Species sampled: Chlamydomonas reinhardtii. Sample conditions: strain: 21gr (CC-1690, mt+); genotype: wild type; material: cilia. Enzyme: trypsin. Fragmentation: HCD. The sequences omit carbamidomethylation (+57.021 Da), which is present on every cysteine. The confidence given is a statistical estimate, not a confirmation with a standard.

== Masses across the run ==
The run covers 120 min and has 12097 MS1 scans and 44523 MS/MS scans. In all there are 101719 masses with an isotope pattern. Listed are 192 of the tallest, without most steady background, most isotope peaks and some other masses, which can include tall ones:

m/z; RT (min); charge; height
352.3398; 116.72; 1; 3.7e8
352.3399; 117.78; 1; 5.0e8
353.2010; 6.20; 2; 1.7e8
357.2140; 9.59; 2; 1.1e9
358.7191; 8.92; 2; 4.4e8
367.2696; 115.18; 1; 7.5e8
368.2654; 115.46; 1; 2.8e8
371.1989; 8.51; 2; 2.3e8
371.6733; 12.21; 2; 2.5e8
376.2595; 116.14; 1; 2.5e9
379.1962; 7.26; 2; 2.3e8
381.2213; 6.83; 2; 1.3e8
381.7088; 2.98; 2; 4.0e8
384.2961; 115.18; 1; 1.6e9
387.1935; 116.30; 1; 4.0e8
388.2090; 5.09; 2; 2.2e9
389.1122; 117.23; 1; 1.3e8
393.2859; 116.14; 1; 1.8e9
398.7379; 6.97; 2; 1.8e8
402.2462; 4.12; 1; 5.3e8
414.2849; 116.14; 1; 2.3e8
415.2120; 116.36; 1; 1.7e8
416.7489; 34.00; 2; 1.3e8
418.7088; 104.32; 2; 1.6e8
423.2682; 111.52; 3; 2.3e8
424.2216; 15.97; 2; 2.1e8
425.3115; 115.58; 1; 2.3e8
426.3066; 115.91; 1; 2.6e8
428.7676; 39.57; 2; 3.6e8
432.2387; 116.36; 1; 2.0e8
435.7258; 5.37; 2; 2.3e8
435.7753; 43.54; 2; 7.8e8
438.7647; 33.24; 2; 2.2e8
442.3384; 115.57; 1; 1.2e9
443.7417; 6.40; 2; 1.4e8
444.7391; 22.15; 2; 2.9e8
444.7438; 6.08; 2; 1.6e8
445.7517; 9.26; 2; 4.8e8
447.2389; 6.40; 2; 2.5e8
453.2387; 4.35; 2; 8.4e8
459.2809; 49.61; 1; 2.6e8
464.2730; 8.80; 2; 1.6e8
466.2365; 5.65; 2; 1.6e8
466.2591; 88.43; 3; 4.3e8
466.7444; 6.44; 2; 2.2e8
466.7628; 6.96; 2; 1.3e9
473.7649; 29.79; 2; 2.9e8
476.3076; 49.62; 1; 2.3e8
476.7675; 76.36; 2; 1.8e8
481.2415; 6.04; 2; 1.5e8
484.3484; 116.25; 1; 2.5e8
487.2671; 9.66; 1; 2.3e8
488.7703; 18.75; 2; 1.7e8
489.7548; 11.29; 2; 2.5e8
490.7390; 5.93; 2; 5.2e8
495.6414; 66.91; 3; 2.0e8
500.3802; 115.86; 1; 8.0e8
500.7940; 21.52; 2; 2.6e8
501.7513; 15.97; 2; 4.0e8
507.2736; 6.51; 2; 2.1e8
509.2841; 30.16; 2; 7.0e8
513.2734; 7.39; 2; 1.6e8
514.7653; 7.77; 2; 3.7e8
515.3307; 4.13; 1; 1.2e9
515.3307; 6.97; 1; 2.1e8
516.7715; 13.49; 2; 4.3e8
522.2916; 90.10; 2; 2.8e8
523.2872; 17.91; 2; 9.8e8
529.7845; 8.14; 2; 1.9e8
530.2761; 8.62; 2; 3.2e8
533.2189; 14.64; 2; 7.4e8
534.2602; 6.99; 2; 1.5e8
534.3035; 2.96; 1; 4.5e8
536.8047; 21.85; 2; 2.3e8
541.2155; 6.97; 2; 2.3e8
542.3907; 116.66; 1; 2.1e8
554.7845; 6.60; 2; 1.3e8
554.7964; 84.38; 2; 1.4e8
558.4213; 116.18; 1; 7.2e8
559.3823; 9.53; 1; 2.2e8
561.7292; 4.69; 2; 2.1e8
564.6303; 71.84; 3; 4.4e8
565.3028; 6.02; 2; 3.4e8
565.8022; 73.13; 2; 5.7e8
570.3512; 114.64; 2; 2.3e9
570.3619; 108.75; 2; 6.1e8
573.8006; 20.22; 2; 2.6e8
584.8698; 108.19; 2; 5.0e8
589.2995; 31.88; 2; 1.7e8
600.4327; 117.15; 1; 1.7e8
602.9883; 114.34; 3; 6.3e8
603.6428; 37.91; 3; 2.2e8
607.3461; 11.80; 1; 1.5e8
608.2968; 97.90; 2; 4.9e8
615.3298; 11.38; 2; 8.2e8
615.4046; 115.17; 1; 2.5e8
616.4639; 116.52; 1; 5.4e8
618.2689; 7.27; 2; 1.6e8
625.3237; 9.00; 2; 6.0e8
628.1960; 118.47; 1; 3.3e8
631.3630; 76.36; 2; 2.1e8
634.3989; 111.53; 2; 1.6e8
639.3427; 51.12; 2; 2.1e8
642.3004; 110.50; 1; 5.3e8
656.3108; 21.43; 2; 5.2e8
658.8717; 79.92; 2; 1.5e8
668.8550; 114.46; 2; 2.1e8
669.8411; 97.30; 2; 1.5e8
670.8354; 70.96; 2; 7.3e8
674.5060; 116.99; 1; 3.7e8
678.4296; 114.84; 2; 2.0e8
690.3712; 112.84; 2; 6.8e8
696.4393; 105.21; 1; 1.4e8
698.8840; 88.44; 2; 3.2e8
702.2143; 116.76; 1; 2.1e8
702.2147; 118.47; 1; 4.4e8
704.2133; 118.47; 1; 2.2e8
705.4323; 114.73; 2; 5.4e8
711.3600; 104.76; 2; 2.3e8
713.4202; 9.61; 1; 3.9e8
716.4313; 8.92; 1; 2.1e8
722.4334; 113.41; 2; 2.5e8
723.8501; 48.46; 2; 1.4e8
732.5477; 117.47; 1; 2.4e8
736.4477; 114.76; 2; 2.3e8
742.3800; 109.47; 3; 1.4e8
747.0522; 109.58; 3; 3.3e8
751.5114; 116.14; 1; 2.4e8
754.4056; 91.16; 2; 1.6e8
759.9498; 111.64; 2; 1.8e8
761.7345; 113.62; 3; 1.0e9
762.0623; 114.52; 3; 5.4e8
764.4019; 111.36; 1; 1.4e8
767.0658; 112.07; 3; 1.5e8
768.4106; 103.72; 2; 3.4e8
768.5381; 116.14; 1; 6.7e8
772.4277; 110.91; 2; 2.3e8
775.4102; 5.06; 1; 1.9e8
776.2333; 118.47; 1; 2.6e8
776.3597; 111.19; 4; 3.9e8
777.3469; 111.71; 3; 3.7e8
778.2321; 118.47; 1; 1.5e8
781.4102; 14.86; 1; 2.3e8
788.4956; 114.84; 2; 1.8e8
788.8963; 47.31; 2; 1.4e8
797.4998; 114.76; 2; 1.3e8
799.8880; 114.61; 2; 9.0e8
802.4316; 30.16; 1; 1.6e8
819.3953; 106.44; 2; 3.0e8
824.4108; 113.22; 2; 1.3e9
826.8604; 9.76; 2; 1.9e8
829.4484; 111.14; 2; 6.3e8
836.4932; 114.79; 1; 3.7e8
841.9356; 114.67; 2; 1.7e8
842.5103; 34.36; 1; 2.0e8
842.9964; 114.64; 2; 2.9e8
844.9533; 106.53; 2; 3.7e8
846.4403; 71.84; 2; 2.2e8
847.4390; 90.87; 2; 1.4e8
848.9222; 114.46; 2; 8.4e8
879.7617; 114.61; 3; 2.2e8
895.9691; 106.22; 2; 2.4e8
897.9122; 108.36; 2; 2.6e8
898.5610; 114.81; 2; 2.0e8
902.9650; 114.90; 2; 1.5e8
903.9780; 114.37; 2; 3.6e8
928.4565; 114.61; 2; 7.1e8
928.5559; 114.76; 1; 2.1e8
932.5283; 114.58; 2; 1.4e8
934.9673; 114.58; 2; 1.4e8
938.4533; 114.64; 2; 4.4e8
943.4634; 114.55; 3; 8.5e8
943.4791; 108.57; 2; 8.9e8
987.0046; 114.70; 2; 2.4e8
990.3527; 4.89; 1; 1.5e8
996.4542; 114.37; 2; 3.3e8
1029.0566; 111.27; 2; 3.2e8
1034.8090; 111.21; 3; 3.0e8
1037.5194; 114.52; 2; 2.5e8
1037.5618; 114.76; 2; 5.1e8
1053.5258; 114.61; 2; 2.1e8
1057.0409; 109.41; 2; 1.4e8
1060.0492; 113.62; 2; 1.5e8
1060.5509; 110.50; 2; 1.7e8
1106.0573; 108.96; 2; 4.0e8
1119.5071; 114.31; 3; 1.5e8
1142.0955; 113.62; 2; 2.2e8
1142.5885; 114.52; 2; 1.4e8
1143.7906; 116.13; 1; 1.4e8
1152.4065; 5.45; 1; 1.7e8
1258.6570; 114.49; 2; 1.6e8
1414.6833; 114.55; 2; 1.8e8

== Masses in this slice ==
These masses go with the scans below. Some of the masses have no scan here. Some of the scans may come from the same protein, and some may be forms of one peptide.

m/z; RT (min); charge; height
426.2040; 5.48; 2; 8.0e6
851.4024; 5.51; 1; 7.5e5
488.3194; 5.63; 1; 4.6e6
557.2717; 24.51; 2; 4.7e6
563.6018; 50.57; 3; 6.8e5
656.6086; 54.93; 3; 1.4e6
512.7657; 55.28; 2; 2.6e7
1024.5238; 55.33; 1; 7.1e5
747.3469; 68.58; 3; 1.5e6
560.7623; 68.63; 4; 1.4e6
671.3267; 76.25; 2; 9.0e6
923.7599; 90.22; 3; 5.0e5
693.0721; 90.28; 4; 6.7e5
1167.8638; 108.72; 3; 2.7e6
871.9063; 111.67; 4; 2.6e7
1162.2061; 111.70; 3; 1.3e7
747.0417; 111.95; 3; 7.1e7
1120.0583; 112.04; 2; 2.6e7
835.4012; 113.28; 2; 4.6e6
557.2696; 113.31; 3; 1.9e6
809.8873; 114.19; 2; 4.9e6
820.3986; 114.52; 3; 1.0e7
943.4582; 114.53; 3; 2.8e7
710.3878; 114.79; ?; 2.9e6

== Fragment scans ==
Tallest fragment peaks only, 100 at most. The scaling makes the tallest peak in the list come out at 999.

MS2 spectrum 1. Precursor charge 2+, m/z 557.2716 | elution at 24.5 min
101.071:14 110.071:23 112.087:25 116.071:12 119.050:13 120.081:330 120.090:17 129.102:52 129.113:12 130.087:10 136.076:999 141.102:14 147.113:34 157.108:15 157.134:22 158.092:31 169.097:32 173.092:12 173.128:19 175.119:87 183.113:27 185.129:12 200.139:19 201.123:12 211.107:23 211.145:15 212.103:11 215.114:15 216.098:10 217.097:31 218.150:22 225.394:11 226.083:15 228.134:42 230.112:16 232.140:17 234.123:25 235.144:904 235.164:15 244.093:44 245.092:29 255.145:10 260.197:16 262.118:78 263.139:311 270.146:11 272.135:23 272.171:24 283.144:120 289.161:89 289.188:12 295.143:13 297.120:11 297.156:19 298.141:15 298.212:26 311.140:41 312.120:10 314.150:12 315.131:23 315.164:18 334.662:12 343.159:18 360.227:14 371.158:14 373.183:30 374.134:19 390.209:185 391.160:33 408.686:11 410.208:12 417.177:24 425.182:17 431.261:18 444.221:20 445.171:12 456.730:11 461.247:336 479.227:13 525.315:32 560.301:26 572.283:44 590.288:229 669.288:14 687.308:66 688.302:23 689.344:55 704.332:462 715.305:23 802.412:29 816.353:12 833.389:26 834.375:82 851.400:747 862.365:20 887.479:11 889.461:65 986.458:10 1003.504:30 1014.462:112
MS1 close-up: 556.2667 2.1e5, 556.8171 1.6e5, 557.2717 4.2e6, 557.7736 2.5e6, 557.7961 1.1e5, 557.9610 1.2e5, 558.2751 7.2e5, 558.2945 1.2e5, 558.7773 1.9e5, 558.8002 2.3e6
Putative peptide: VYFNEATGGR
Confidence in the match: 99%
From: Tubulin beta-1/beta-2 chain (TUBB1, P04690)
Peak annotations: 112.087 (imm. R-NH3), 120.081 (imm. F), 129.113 (imm. R), 136.076 (imm. Y), 157.108 (y1-H2O), 158.092 (y1-NH3), 173.092 (internal AT), 175.119 (y1), 212.103 (internal ATG-H2O), 215.114 (y2-NH3), 216.098 (internal TGG), 226.083 (internal NE-H2O), 230.112 (internal ATG), 232.140 (y2), 234.123 (internal FN-CO), 235.144 (a2), 244.093 (internal NE), 262.118 (internal FN), 263.139 (b2), 272.135 (y3-NH3), 283.144 (internal YF-CO), 289.161 (y3), 297.120 (internal NEA-H2O), 311.140 (internal YF), 315.131 (internal NEA), 373.183 (y4-NH3), 390.209 (y4), 391.160 (internal FNE), 410.208 (b3), 425.182 (internal YFN), 444.221 (y5-NH3), 461.247 (y5), 572.283 (y6-H2O), 590.288 (y6), 687.308 (y7-NH3), 704.332 (y7), 833.389 (y8-H2O), 834.375 (y8-NH3), 851.400 (y8), 1014.462 (y9)

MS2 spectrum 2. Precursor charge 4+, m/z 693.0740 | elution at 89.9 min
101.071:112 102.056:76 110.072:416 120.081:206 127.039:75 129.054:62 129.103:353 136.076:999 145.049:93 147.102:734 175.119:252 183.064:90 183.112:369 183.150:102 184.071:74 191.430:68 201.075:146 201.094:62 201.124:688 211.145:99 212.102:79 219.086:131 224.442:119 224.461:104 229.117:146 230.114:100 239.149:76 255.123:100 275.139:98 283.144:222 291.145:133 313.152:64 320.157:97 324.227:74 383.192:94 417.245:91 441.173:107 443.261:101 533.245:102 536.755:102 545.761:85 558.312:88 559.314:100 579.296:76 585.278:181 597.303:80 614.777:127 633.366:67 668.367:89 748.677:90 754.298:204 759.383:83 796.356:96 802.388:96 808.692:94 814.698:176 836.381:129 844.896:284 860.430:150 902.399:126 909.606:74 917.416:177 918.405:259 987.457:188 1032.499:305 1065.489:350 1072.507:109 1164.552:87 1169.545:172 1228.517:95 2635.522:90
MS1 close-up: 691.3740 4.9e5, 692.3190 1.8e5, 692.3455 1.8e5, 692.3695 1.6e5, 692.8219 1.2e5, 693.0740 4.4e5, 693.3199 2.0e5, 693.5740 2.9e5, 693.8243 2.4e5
Putative peptide: EVVSDEHGIDPTGTYHGDSDLQLER
Confidence in the match: 90%
From: Tubulin beta-1/beta-2 chain (TUBB1, P04690)
Peak annotations: 101.071 (imm. Q), 102.056 (a1), 110.072 (imm. H), 136.076 (imm. Y), 175.119 (y1), 201.124 (a2), 229.117 (b2), 383.192 (internal GIDP), 417.245 (y3), 585.278 (y10++), 796.356 (b7), 814.698 (y22+++), 836.381 (y15-NH3++), 844.896 (y15++), 860.430 (y7), 902.399 (y16++), 987.457 (y18++), 1032.499 (y9), 1169.545 (y10)

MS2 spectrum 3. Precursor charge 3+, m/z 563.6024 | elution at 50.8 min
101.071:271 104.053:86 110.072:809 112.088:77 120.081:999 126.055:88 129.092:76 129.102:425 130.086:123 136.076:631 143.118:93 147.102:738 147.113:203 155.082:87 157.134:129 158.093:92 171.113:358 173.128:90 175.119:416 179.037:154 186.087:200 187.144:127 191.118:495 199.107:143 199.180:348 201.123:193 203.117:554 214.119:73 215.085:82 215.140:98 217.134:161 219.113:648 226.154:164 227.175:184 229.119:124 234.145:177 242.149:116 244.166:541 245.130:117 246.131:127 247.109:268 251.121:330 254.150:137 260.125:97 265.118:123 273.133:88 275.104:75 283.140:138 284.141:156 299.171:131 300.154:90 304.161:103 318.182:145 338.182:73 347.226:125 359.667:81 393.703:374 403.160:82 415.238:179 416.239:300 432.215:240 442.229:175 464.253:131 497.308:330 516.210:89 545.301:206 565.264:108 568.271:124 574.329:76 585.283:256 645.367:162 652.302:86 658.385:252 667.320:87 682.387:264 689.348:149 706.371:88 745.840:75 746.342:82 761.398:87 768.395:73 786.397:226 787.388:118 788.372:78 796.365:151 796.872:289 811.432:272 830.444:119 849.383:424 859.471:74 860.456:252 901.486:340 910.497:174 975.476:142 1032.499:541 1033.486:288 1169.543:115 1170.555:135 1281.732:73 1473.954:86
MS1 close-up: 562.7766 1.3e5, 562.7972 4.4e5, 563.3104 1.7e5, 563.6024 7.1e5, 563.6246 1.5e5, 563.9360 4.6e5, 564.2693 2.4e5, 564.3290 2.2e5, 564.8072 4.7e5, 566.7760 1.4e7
Against scan 2, this peptide measures about 1080.48 Da lighter. The peaks in common include that scan's y1, y9, y10 and y10++.
Putative peptide: PTGTYHGDSDLQLER
Confidence in the match: 99%
From: Tubulin beta-1/beta-2 chain (TUBB1, P04690)
Peak annotations: 101.071 (imm. Q), 110.072 (imm. H), 112.088 (imm. R-NH3), 136.076 (imm. Y), 158.093 (y1-NH3), 171.113 (a2), 175.119 (y1), 199.107 (b2), 260.125 (internal TGT), 304.161 (y2), 516.210 (b10++), 545.301 (y4), 585.283 (y10++), 658.385 (y5), 745.840 (y13++), 746.342 (y13++ 13C), 796.365 (y14++), 796.872 (y14++ 13C), 860.456 (y7), 975.476 (y8), 1032.499 (y9), 1169.543 (y10), 1170.555 (y10 13C)

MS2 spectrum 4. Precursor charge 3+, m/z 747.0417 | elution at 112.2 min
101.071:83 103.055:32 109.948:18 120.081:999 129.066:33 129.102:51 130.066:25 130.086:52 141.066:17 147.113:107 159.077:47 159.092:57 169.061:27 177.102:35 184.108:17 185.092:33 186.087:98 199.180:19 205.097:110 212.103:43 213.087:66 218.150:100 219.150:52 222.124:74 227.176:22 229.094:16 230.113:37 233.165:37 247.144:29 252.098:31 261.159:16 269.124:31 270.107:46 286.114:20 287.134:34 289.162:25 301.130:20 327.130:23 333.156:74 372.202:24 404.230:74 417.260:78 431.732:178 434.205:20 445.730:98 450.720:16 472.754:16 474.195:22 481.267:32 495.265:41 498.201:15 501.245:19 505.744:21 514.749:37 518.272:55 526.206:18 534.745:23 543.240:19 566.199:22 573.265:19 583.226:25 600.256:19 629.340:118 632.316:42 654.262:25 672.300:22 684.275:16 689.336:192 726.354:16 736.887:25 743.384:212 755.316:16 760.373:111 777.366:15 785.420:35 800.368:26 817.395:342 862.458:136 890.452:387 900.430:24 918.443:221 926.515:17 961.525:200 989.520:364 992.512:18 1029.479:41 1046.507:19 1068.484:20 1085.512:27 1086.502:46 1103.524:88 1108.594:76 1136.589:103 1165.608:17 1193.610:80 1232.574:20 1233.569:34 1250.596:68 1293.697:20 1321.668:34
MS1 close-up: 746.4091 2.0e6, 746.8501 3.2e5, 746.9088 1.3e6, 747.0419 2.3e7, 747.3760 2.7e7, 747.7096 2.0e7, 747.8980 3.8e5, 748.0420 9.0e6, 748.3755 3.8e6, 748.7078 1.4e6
Putative peptide: IFRPDNFVFGQTGAGNNWAK
Confidence in the match: 99%
From: Tubulin beta-1/beta-2 chain (TUBB1, P04690)
Peak annotations: 101.071 (imm. Q), 120.081 (imm. F), 129.066 (internal GA), 129.102 (y1-H2O), 130.086 (y1-NH3), 141.066 (internal TG-H2O), 147.113 (y1), 159.077 (internal TG), 159.092 (imm. W), 177.102 (internal FG-CO), 185.092 (internal PD-CO), 186.087 (internal GQ), 205.097 (internal FG), 212.103 (internal QT-H2O), 213.087 (internal PD), 218.150 (y2), 219.150 (internal FV-CO), 229.094 (internal NN), 230.113 (internal QT), 233.165 (a2), 247.144 (internal FV), 261.159 (b2), 269.124 (internal GQT-H2O), 286.114 (internal GNN), 287.134 (internal GQT), 301.130 (internal NW), 327.130 (internal PDN), 333.156 (internal FGQ), 404.230 (y3), 417.260 (b3), 434.205 (internal FGQT), 445.730 (b7++), 450.720 (y9-H2O++), 474.195 (internal PDNF), 495.265 (b8++), 501.245 (y4-NH3), 514.749 (y10-H2O++), 518.272 (y4), 573.265 (internal PDNFV), 629.340 (b5), 632.316 (y5), 689.336 (y6), 726.354 (b6-NH3), 743.384 (b6), 760.373 (y7), 800.368 (y8-NH3), 817.395 (y8), 862.458 (a7), 890.452 (b7), 900.430 (y9-H2O), 918.443 (y9), 961.525 (a8), 989.520 (b8), 1029.479 (y10-NH3), 1046.507 (y10), 1085.512 (y11-H2O), 1086.502 (y11-NH3), 1103.524 (y11), 1108.594 (a9), 1136.589 (b9), 1165.608 (a10), 1193.610 (b10), 1232.574 (y12-H2O), 1233.569 (y12-NH3), 1250.596 (y12), 1321.668 (b11)

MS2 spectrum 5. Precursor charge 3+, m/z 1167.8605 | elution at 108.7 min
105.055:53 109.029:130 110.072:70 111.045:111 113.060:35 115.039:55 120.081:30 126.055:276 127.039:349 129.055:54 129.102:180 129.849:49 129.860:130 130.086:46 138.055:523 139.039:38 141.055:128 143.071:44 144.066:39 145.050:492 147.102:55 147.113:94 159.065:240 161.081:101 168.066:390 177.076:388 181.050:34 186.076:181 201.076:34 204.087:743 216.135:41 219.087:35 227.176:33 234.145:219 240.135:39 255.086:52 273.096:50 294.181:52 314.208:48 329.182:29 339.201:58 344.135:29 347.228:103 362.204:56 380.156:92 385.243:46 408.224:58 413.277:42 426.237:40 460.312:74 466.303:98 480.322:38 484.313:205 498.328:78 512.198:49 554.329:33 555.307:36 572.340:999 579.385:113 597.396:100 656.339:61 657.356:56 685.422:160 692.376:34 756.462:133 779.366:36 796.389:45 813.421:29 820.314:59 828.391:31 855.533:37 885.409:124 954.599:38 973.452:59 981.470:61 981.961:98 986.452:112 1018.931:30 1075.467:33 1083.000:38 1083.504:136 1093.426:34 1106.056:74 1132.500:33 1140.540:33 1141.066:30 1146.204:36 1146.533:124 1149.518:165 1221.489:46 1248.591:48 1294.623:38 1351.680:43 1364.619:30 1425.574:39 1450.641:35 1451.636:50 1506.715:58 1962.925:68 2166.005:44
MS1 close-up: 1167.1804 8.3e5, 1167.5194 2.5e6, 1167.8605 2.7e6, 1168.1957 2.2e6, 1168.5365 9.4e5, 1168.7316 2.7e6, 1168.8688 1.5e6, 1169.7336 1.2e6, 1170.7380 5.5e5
Putative peptide: KEAESCDCLQGFQVCHSLGGGTGSGM(ox)GTLLISK picked at isotope +1
Confidence in the match: 70%
Close rivals: KEAESCDCLQGFQ(deam)VCHSLGGGTGSGM(ox)GTLLISK [20%]
Deamidation and a 13C precursor both add about 1 Da.
From: Tubulin beta-1/beta-2 chain (TUBB1, P04690)
Peak annotations, taking the likeliest candidate: 110.072 (imm. H), 120.081 (imm. F), 129.102 (y1-H2O), 130.086 (y1-NH3), 147.113 (y1), 216.135 (y2-H2O), 234.145 (y2), 240.135 (b2-H2O), 329.182 (b3), 344.135 (b6-H2O++), 347.228 (y3), 460.312 (y4), 820.314 (b7), 1018.931 (b17++), 1075.467 (b18++), 1093.426 (b9), 1146.204 (p-CH4SO+++), 1146.533 (p-CH4SO+++ 13C), 1221.489 (b10), 1351.680 (y15), 1425.574 (b12)

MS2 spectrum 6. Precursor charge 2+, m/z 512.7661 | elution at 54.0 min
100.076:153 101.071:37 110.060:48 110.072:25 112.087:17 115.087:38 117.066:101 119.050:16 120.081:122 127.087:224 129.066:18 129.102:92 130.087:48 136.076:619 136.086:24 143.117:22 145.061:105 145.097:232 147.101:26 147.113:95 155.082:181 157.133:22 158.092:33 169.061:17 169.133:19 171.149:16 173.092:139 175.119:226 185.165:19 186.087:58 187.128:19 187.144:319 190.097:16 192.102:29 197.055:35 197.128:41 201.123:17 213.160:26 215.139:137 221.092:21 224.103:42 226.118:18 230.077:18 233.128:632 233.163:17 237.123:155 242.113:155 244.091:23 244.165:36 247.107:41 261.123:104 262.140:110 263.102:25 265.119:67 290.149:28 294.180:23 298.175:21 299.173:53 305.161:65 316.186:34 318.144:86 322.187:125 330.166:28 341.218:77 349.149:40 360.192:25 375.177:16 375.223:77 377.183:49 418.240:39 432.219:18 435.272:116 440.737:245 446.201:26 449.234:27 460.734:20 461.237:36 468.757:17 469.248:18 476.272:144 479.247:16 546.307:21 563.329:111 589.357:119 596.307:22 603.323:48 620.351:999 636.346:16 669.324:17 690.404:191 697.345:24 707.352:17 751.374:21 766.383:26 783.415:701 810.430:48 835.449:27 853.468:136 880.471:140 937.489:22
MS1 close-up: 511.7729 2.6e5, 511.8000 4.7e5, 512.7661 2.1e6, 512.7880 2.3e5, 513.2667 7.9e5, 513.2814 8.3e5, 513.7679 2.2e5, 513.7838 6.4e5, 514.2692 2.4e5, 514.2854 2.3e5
Putative peptide: SGPYGQIFR
Confidence in the match: 99%
From: Tubulin beta-1/beta-2 chain (TUBB1, P04690)
Peak annotations: 101.071 (imm. Q), 112.087 (imm. R-NH3), 117.066 (a2), 120.081 (imm. F), 127.087 (internal GP-CO), 136.076 (imm. Y), 145.061 (b2), 155.082 (internal GP), 158.092 (y1-NH3), 175.119 (y1), 186.087 (internal GQ), 221.092 (internal YG), 224.103 (b3-H2O), 233.128 (internal PY-CO), 242.113 (b3), 261.123 (internal PY), 299.173 (internal GQI), 305.161 (y2-NH3), 318.144 (internal GPY), 322.187 (y2), 349.149 (internal YGQ), 418.240 (y3-NH3), 435.272 (y3), 440.737 (y7++), 446.201 (internal PYGQ), 460.734 (y8-NH3++), 469.248 (y8++), 546.307 (y4-NH3), 563.329 (y4), 603.323 (y5-NH3), 620.351 (y5), 766.383 (y6-NH3), 783.415 (y6), 880.471 (y7), 937.489 (y8)

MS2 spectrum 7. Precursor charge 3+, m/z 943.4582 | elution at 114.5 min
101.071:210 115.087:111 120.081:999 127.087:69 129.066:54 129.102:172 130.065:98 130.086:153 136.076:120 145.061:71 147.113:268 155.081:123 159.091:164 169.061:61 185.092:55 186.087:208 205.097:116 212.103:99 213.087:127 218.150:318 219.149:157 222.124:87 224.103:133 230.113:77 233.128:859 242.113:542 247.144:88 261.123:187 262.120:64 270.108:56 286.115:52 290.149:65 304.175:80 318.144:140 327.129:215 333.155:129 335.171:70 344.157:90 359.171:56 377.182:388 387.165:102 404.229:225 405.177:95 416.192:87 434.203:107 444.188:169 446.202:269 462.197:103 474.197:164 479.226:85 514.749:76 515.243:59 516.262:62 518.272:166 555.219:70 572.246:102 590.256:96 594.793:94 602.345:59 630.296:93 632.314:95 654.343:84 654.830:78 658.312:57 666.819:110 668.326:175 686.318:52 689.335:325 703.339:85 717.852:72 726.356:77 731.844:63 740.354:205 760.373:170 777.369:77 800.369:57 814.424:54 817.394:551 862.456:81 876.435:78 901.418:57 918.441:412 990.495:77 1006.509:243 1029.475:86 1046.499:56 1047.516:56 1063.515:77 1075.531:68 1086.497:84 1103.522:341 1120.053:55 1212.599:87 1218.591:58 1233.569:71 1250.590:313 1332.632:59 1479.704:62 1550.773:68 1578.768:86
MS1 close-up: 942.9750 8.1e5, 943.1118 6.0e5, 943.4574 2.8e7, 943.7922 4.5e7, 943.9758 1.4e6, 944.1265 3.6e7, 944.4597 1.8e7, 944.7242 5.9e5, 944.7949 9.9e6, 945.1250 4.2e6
Relative to scan 4, the neutral mass is about 589.25 Da heavier. The peaks in common include that scan's y5, y6, y7, y8, y9, y10, y11 and y12. Shifted by that mass, divided by the ion's charge: that scan's b3 to 1006.509 (b9 here), b5 to 1218.591 (b11 here), b6 to 1332.632 (b12 here), b7 to 1479.704 (b13 here), b7++ to 740.354 (b13++ here).
Putative peptide: SGPYGQIFRPDNFVFGQTGAGNNWAK
Confidence in the match: 99%
From: Tubulin beta-1/beta-2 chain (TUBB1, P04690)
Peak annotations: 101.071 (imm. Q), 120.081 (imm. F), 127.087 (internal GP-CO), 129.066 (internal GA), 129.102 (y1-H2O), 130.086 (y1-NH3), 136.076 (imm. Y), 145.061 (b2), 147.113 (y1), 155.081 (internal GP), 159.091 (imm. W), 185.092 (internal PD-CO), 186.087 (internal GQ), 205.097 (internal FG), 212.103 (internal QT-H2O), 213.087 (internal PD), 218.150 (y2), 219.149 (internal FV-CO), 224.103 (b3-H2O), 230.113 (internal QT), 233.128 (internal PY-CO), 242.113 (b3), 247.144 (internal FV), 261.123 (internal PY), 262.120 (internal NF), 286.115 (internal GNN), 304.175 (internal FR), 318.144 (internal GPY), 327.129 (internal PDN), 333.155 (internal FGQ), 344.157 (internal GQTG), 377.182 (a4), 387.165 (b4-H2O), 404.229 (y3), 405.177 (b4), 434.203 (a5), 444.188 (b5-H2O), 446.202 (internal PYGQ), 462.197 (b5), 474.197 (internal PDNF), 514.749 (y10-H2O++), 515.243 (y10-NH3++), 518.272 (y4), 572.246 (b6-H2O), 590.256 (b6), 632.314 (y5), 658.312 (b12-NH3++), 666.819 (b12++), 686.318 (b7-NH3), 689.335 (y6), 703.339 (b7), 731.844 (b13-NH3++), 740.354 (b13++), 760.373 (y7), 800.369 (y8-NH3), 817.394 (y8), 901.418 (y9-NH3), 918.441 (y9), 1006.509 (b9), 1029.475 (y10-NH3), 1046.499 (y10), 1063.515 (y19++), 1086.497 (y11-NH3), 1103.522 (y11), 1120.053 (y20++), 1212.599 (y22++), 1218.591 (b11), 1233.569 (y12-NH3), 1250.590 (y12), 1332.632 (b12), 1479.704 (b13), 1550.773 (a14), 1578.768 (b14)

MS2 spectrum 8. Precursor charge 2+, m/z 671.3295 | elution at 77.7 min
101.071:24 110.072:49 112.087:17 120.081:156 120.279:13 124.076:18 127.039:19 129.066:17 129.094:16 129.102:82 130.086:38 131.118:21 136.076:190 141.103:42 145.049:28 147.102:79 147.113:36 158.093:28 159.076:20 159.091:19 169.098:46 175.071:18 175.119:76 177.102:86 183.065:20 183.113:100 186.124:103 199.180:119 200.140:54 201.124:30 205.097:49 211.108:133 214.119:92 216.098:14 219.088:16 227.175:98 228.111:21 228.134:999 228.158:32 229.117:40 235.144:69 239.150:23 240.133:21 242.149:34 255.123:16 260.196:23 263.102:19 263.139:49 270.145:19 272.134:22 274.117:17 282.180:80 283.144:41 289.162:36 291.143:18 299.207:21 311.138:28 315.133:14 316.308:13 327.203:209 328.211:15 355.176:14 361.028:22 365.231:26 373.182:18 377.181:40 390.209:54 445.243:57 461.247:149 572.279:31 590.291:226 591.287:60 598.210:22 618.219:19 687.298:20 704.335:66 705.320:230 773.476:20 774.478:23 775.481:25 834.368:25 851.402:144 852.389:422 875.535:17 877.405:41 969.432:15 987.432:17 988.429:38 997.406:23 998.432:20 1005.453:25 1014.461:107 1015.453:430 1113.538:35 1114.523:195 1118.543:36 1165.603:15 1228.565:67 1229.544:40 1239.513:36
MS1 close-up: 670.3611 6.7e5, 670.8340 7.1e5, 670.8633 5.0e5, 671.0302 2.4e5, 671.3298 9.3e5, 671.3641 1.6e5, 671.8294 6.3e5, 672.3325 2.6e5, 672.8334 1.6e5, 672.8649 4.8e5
Relative to scan 1, this peptide measures about 228.12 Da heavier. The peaks in common include that scan's y1, y3, y4, y5 and y6.
Putative peptide: INVYFN(deam)EATGGR
Confidence in the match: 98%
From: Tubulin beta-1/beta-2 chain (TUBB1, P04690)
Peak annotations: 112.087 (imm. R-NH3), 120.081 (imm. F), 136.076 (imm. Y), 158.093 (y1-NH3), 159.076 (internal TG), 175.119 (y1), 186.124 (internal NV-CO), 200.140 (a2), 211.108 (b2-NH3), 214.119 (internal NV), 216.098 (internal TGG), 228.134 (b2), 235.144 (internal VY-CO), 263.102 (internal FN(deam)), 263.139 (internal VY), 272.134 (y3-NH3), 283.144 (internal YF-CO), 289.162 (y3), 299.207 (a3), 311.138 (internal YF), 327.203 (b3), 373.182 (y4-NH3), 377.181 (internal NVY), 390.209 (y4), 461.247 (y5), 572.279 (y6-H2O), 590.291 (y6), 687.298 (y7-H2O), 705.320 (y7), 834.368 (y8-H2O), 852.389 (y8), 998.432 (y9-NH3), 1015.453 (y9), 1114.523 (y10), 1228.565 (y11)

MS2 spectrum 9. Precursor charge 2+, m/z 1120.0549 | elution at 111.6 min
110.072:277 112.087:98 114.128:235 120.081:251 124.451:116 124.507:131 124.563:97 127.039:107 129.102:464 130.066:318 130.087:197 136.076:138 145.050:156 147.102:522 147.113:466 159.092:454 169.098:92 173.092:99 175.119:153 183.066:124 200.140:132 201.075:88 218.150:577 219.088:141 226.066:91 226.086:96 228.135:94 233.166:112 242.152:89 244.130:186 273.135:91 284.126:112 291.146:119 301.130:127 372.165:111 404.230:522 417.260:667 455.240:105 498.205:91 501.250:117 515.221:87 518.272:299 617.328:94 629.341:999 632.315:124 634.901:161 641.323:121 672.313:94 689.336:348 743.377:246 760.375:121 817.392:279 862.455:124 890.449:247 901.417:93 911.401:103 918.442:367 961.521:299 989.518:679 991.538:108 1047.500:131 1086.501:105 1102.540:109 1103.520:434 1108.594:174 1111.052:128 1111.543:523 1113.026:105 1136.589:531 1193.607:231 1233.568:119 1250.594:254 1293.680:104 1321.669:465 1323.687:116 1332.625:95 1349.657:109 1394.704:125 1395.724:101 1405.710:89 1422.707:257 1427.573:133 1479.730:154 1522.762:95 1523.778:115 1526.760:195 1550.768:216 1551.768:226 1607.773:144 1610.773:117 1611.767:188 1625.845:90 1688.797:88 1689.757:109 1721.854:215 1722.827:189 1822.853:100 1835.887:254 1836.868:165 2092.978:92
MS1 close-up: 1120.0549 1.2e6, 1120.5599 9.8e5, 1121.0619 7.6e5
Same neutral mass as scan 4, in a different charge state. Shared peaks include scan 4's y4, y5, y6, y7, y8, y9, y11 and y12.
Putative peptide: IFRPDNFVFGQTGAGNNWAK
Confidence in the match: 99%
From: Tubulin beta-1/beta-2 chain (TUBB1, P04690)
Peak annotations: 112.087 (imm. R-NH3), 120.081 (imm. F), 129.102 (y1-H2O), 130.087 (y1-NH3), 147.113 (y1), 159.092 (imm. W), 200.140 (y2-H2O), 218.150 (y2), 233.166 (a2), 273.135 (internal NW-CO), 301.130 (internal NW), 372.165 (internal NWA), 404.230 (y3), 417.260 (b3), 501.250 (y4-NH3), 518.272 (y4), 629.341 (b5), 632.315 (y5), 672.313 (y6-NH3), 689.336 (y6), 743.377 (b6), 760.375 (y7), 817.392 (y8), 862.455 (a7), 890.449 (b7), 901.417 (y9-NH3), 918.442 (y9), 961.521 (a8), 989.518 (b8), 1086.501 (y11-NH3), 1103.520 (y11), 1108.594 (a9), 1111.052 (p-H2O++), 1111.543 (p-NH3++), 1136.589 (b9), 1193.607 (b10), 1233.568 (y12-NH3), 1250.594 (y12), 1293.680 (a11), 1321.669 (b11), 1332.625 (y13-NH3), 1349.657 (y13), 1422.707 (b12), 1479.730 (b13), 1550.768 (b14), 1551.768 (b14 13C), 1610.773 (y15), 1611.767 (y15 13C), 1721.854 (b16), 1822.853 (y17), 1835.887 (b17), 2092.978 (b19)

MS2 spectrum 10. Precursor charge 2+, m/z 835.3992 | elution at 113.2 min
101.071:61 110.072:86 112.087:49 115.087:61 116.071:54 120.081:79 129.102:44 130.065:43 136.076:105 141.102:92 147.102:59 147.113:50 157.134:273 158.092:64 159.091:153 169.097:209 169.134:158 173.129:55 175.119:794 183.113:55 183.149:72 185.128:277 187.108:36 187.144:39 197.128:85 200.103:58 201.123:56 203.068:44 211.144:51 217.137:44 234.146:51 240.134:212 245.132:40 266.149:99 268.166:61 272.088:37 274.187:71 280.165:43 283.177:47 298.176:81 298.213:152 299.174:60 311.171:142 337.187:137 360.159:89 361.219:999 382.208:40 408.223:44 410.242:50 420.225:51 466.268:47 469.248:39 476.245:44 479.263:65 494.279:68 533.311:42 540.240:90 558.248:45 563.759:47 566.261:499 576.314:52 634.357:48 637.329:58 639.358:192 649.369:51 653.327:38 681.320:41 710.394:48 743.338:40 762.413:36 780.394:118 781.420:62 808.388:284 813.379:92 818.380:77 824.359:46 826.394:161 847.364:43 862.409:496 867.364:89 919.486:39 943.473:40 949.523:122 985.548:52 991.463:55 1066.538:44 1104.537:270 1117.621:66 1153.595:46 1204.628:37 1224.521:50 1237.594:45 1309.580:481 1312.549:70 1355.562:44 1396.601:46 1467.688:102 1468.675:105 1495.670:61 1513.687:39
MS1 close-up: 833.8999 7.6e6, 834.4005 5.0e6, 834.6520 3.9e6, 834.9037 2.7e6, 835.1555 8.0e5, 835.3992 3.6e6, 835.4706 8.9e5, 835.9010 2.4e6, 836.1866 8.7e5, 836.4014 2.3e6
Putative peptide: AILMDLEPGTMDSVR with a sodium ion in place of a proton (+21.982 Da); the site is not settled
Confidence in the match: 90%
From: Tubulin beta-1/beta-2 chain (TUBB1, P04690)
Peak annotations: 112.087 (imm. R-NH3), 157.134 (a2), 158.092 (y1-NH3), 169.097 (internal SV-H2O), 175.119 (y1), 185.128 (b2), 187.108 (internal SV), 203.068 (internal DS), 217.137 (internal LM-CO), 245.132 (internal LM), 274.187 (y2), 298.213 (b3), 361.219 (y3), 476.245 (y4), 566.261 (b5), 743.338 (y13++), 780.394 (a7), 808.388 (b7), 826.394 (p-H2O++), 862.409 (y8), 1104.537 (y10), 1224.521 (y11-NH3), 1309.580 (b12), 1355.562 (y12-NH3), 1396.601 (b13), 1467.688 (a14), 1495.670 (b14)

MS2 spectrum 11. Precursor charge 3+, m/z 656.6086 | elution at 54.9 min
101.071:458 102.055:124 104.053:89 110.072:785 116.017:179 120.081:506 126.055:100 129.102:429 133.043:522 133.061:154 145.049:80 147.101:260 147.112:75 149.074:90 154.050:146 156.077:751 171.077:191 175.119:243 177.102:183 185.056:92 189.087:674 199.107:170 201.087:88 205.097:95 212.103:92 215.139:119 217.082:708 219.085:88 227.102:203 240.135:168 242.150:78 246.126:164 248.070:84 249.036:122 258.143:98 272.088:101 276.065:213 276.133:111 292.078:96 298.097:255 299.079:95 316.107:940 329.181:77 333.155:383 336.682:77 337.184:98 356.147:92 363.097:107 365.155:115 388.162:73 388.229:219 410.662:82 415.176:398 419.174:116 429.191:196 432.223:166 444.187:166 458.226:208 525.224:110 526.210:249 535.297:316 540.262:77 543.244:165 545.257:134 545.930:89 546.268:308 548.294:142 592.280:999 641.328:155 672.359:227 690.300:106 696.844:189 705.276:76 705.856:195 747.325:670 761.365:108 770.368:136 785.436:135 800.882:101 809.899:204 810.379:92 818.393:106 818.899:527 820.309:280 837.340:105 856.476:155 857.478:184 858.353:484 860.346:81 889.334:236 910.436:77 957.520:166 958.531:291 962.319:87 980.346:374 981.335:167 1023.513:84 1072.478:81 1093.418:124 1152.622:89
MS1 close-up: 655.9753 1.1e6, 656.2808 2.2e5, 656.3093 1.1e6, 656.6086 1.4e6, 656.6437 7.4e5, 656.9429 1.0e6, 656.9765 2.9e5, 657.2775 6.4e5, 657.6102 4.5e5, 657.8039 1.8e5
Putative peptide: KEAESCDCLQGFQVCH
Confidence in the match: 99%
From: Tubulin beta-1/beta-2 chain (TUBB1, P04690)
Peak annotations: 101.071 (imm. Q), 102.055 (imm. E), 110.072 (imm. H), 120.081 (imm. F), 133.043 (imm. C(cam)), 156.077 (y1), 240.135 (b2-H2O), 258.143 (b2), 298.097 (y2-H2O), 316.107 (y2), 329.181 (b3), 333.155 (internal QGF), 363.097 (internal SCD), 388.162 (internal QVC), 410.662 (b7++), 415.176 (y3), 432.223 (internal GFQV), 458.226 (b4), 525.224 (y4-H2O), 526.210 (y4-NH3), 543.244 (y4), 545.257 (b5), 690.300 (y5), 705.276 (b6), 747.325 (y6), 820.309 (b7), 858.353 (y7-NH3), 962.319 (b8-H2O), 980.346 (b8), 1093.418 (b9)

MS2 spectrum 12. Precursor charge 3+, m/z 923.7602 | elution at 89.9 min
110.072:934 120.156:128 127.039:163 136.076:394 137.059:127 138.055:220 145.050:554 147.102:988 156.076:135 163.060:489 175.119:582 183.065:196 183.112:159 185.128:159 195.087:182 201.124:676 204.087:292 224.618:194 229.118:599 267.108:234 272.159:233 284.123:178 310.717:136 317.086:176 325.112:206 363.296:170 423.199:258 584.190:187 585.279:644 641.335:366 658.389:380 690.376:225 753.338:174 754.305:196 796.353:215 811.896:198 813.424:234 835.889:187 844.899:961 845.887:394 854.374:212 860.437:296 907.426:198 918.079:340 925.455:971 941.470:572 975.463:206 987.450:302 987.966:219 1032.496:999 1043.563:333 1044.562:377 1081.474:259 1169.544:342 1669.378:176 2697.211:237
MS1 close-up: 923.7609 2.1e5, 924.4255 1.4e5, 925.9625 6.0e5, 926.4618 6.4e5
Same neutral mass as scan 2, in a different charge state and at about the same time. Recurring here: that scan's b7, y1, y7, y9, y10, y10++, y15++ and y18++.
Putative peptide: EVVSDEHGIDPTGTYHGDSDLQLER
Confidence in the match: 90%
From: Tubulin beta-1/beta-2 chain (TUBB1, P04690)
Peak annotations: 110.072 (imm. H), 136.076 (imm. Y), 175.119 (y1), 195.087 (internal HG), 201.124 (a2), 229.118 (b2), 267.108 (internal EH), 423.199 (internal HGID), 585.279 (y10++), 658.389 (y5), 796.353 (b7), 835.889 (y15-H2O++), 844.899 (y15++), 860.437 (y7), 918.079 (p-NH3+++), 975.463 (y8), 987.450 (y18++), 1032.496 (y9), 1081.474 (b10), 1169.544 (y10)

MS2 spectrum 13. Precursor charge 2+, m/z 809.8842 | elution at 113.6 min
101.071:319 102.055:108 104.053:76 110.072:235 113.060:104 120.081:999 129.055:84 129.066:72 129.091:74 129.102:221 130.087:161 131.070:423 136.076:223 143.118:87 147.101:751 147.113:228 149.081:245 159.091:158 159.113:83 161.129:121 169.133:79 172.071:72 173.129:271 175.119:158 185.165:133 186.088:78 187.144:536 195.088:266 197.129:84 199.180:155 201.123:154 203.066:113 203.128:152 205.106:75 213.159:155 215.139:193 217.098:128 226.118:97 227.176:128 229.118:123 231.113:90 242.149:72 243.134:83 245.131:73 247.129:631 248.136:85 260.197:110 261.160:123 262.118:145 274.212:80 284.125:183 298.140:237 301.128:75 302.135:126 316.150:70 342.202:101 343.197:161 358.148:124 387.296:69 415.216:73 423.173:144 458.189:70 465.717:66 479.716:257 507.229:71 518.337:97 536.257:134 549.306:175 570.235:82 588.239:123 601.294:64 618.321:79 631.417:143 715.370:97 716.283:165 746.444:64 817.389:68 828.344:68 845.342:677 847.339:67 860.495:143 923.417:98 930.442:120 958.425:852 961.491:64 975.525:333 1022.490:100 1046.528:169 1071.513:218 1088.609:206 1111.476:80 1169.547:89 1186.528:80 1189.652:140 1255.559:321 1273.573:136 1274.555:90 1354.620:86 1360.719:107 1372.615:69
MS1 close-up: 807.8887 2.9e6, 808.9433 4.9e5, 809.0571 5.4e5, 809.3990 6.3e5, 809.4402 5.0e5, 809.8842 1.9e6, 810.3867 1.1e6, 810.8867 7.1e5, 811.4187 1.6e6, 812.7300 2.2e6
Putative peptide: GHYTEGAELIDSVLD
Confidence in the match: 99%
From: Tubulin beta-1/beta-2 chain (TUBB1, P04690)
Peak annotations: 102.055 (imm. E), 110.072 (imm. H), 136.076 (imm. Y), 195.088 (b2), 229.118 (y2-H2O), 247.129 (y2), 284.125 (internal DSV-H2O), 298.140 (internal IDS-H2O), 302.135 (internal DSV), 316.150 (internal IDS), 342.202 (internal LID), 358.148 (b3), 415.216 (y4-H2O), 423.173 (b8++), 479.716 (b9++), 536.257 (b10++), 570.235 (b5-H2O), 588.239 (b5), 845.342 (b8), 958.425 (b9), 1071.513 (b10), 1186.528 (b11), 1255.559 (b12-H2O), 1273.573 (b12), 1354.620 (b13-H2O), 1372.615 (b13)

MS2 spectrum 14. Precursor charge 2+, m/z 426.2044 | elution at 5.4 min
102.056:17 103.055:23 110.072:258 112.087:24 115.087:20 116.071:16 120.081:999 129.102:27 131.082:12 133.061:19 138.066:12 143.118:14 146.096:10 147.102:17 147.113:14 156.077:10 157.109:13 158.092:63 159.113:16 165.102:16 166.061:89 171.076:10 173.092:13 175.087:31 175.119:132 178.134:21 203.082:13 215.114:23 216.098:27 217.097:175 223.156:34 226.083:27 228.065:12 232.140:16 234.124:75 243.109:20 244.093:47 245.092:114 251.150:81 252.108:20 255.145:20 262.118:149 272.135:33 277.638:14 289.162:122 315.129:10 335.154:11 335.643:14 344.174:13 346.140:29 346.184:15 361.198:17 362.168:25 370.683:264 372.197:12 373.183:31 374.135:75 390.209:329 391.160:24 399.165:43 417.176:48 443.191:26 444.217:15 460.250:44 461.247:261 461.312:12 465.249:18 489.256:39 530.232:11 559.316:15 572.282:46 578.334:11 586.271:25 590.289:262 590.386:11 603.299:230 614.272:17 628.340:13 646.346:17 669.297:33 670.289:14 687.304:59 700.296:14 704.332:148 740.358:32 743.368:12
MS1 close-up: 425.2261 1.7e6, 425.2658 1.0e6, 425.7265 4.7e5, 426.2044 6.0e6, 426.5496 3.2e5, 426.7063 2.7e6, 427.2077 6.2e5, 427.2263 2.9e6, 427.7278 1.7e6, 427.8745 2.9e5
Against scan 1, this peptide measures about 262.13 Da lighter. The peaks in common include that scan's y1, y2, y3, y4, y5, y6 and y7.
Putative peptide: FNEATGGR
Confidence in the match: 99%
From: Tubulin beta-1/beta-2 chain (TUBB1, P04690)
Peak annotations: 102.056 (imm. E), 112.087 (imm. R-NH3), 120.081 (imm. F), 157.109 (y1-H2O), 158.092 (y1-NH3), 173.092 (internal AT), 175.119 (y1), 215.114 (y2-NH3), 216.098 (internal TGG), 226.083 (internal NE-H2O), 232.140 (y2), 234.124 (a2), 244.093 (internal NE), 245.092 (b2-NH3), 262.118 (b2), 272.135 (y3-NH3), 289.162 (y3), 315.129 (internal NEA), 372.197 (y4-H2O), 373.183 (y4-NH3), 374.135 (b3-NH3), 390.209 (y4), 391.160 (b3), 444.217 (y5-NH3), 461.247 (y5), 572.282 (y6-H2O), 590.289 (y6), 687.304 (y7-NH3), 704.332 (y7)

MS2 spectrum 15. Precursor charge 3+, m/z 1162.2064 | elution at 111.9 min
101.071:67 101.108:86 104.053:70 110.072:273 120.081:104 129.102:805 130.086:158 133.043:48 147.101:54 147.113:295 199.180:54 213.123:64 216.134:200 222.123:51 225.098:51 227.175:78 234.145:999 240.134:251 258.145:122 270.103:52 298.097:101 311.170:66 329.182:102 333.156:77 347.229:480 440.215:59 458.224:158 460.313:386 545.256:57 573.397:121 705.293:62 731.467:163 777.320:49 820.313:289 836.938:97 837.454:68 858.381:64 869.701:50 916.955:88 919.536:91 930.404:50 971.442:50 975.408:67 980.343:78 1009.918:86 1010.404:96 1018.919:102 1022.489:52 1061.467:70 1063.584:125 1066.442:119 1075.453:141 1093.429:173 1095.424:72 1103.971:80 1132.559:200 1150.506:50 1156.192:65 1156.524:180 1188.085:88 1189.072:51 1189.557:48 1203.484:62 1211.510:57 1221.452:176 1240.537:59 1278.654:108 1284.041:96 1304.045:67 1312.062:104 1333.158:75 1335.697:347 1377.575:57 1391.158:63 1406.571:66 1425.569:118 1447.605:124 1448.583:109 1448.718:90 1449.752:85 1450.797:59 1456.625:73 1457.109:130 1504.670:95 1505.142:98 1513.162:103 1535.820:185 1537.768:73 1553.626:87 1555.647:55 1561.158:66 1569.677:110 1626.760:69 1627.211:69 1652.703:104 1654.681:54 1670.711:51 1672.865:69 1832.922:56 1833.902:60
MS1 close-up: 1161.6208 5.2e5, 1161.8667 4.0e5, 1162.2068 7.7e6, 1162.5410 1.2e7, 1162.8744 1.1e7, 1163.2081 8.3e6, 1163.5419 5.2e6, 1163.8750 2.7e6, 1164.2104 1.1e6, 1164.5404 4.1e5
Compared with scan 11, the neutral mass is about 1516.79 Da heavier. Recurring here: that scan's b2, b3, b4, b5, b7, b8 and b9. Moved by the same mass: scan 11's y1 to 1672.865 (y18 here), y2 to 1832.922 (y19 here).
Putative peptide: KEAESCDCLQGFQVCHSLGGGTGSGMGTLLISK
Confidence in the match: 99%
From: Tubulin beta-1/beta-2 chain (TUBB1, P04690)
Peak annotations: 101.071 (imm. Q), 101.108 (a1), 104.053 (imm. M), 110.072 (imm. H), 120.081 (imm. F), 129.102 (y1-H2O), 130.086 (y1-NH3), 133.043 (imm. C(cam)), 147.113 (y1), 199.180 (internal LL-CO), 216.134 (y2-H2O), 225.098 (internal HS), 227.175 (internal LL), 234.145 (y2), 240.134 (b2-H2O), 258.145 (b2), 270.103 (internal CH-CO), 298.097 (internal CH), 311.170 (b3-H2O), 329.182 (b3), 333.156 (internal QGF), 347.229 (y3), 440.215 (b4-H2O), 458.224 (b4), 460.313 (y4), 545.256 (b5), 573.397 (y5), 705.293 (b6), 731.467 (y7), 777.320 (b13++), 820.313 (b7), 836.938 (y18++), 916.955 (y19++), 919.536 (y9), 975.408 (b16++), 980.343 (b8), 1009.918 (b17-H2O++), 1010.404 (b17-NH3++), 1018.919 (b17++), 1063.584 (y11), 1066.442 (b18-H2O++), 1075.453 (b18++), 1093.429 (b9), 1103.971 (b19++), 1132.559 (y23++), 1156.192 (p-H2O+++), 1156.524 (p-NH3+++), 1188.085 (y24-NH3++), 1203.484 (b10-H2O), 1211.510 (b22++), 1312.062 (b25++), 1333.158 (y26++), 1335.697 (y15), 1377.575 (b26++), 1425.569 (b12), 1447.605 (b28-H2O++), 1456.625 (b28++), 1513.162 (b29++), 1535.820 (y17), 1553.626 (b13), 1561.158 (b30-NH3++), 1569.677 (b30++), 1652.703 (b14), 1672.865 (y18), 1832.922 (y19)

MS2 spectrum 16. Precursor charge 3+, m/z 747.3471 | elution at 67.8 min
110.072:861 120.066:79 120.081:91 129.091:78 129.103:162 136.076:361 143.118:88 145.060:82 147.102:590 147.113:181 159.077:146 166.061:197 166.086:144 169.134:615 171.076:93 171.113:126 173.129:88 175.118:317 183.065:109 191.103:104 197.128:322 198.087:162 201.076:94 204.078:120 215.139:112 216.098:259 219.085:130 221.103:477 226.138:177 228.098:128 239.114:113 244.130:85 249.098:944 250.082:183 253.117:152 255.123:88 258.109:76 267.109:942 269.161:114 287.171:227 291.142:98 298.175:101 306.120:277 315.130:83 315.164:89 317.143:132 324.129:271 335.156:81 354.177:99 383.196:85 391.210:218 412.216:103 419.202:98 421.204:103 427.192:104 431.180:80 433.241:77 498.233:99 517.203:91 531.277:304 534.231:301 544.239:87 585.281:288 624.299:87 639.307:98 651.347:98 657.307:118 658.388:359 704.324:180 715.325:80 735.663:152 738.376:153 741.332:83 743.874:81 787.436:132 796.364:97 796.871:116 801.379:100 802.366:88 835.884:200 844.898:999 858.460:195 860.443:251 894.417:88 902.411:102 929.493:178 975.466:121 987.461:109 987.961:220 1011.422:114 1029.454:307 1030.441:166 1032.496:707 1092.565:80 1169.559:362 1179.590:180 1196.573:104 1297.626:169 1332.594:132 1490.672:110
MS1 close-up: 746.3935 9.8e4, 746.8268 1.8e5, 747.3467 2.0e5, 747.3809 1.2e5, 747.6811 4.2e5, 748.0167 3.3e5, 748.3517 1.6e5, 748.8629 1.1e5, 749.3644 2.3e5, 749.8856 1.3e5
Against scan 12, the neutral mass is about 529.24 Da lighter. Recurring here: that scan's y5, y7, y8, y9, y10, y10++, y15++ and y18++. Moved by the same mass: scan 12's b7 to 267.109 (b2 here).
Putative peptide: EHGIDPTGTYHGDSDLQLER
Confidence in the match: 99%
From: Tubulin beta-1/beta-2 chain (TUBB1, P04690)
Peak annotations: 110.072 (imm. H), 136.076 (imm. Y), 143.118 (internal GI-CO), 159.077 (internal TG), 171.113 (internal GI), 175.118 (y1), 239.114 (a2), 249.098 (b2-H2O), 267.109 (b2), 306.120 (b3-H2O), 324.129 (b3), 419.202 (b4-H2O), 431.180 (internal DSDL), 534.231 (b5-H2O), 585.281 (y10++), 658.388 (y5), 704.324 (y19+++), 741.332 (p-H2O+++), 796.364 (y14++), 796.871 (y14++ 13C), 835.884 (y15-H2O++), 844.898 (y15++), 860.443 (y7), 902.411 (y16++), 975.466 (y8), 987.461 (y18++), 987.961 (y18++ 13C), 1032.496 (y9), 1169.559 (y10), 1490.672 (y13)

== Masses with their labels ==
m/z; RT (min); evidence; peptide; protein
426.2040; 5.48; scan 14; FNEATGGR; TUBB1
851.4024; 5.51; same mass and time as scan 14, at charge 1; FNEATGGR; TUBB1
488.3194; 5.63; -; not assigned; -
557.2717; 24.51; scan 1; VYFNEATGGR; TUBB1
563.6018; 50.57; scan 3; PTGTYHGDSDLQLER; TUBB1
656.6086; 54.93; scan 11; KEAESCDCLQGFQVCH; TUBB1
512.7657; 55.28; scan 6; SGPYGQIFR; TUBB1
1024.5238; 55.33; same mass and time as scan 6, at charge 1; SGPYGQIFR; TUBB1
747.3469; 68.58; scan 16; EHGIDPTGTYHGDSDLQLER; TUBB1
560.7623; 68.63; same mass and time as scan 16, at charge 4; EHGIDPTGTYHGDSDLQLER; TUBB1
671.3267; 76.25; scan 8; INVYFN(deam)EATGGR; TUBB1
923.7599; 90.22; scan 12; EVVSDEHGIDPTGTYHGDSDLQLER; TUBB1
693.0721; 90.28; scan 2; EVVSDEHGIDPTGTYHGDSDLQLER; TUBB1
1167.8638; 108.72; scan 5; KEAESCDCLQGFQVCHSLGGGTGSGM(ox)GTLLISK picked at isotope +1 (uncertain); TUBB1
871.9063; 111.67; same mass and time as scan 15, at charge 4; KEAESCDCLQGFQVCHSLGGGTGSGMGTLLISK; TUBB1
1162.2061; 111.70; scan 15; KEAESCDCLQGFQVCHSLGGGTGSGMGTLLISK; TUBB1
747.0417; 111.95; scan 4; IFRPDNFVFGQTGAGNNWAK; TUBB1
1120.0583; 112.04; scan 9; IFRPDNFVFGQTGAGNNWAK; TUBB1
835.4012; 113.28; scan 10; AILMDLEPGTMDSVR with a sodium ion in place of a proton (+21.982 Da) (unlocalised); TUBB1
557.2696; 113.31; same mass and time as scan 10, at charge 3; AILMDLEPGTMDSVR with a sodium ion in place of a proton (+21.982 Da); the site is not settled; TUBB1
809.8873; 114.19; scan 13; GHYTEGAELIDSVLD; TUBB1
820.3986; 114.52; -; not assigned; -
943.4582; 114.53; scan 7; SGPYGQIFRPDNFVFGQTGAGNNWAK; TUBB1
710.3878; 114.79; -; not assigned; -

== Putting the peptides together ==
- Scans 1, 2, 3, 4, 5, 6, 7, 8, 9, 10, 11, 12, 13, 14, 15 and 16: 13 peptides of Tubulin beta-1/beta-2 chain (TUBB1, P04690). These scans cover residues 22-58, 63-118 and 122-154 of its 443 residues.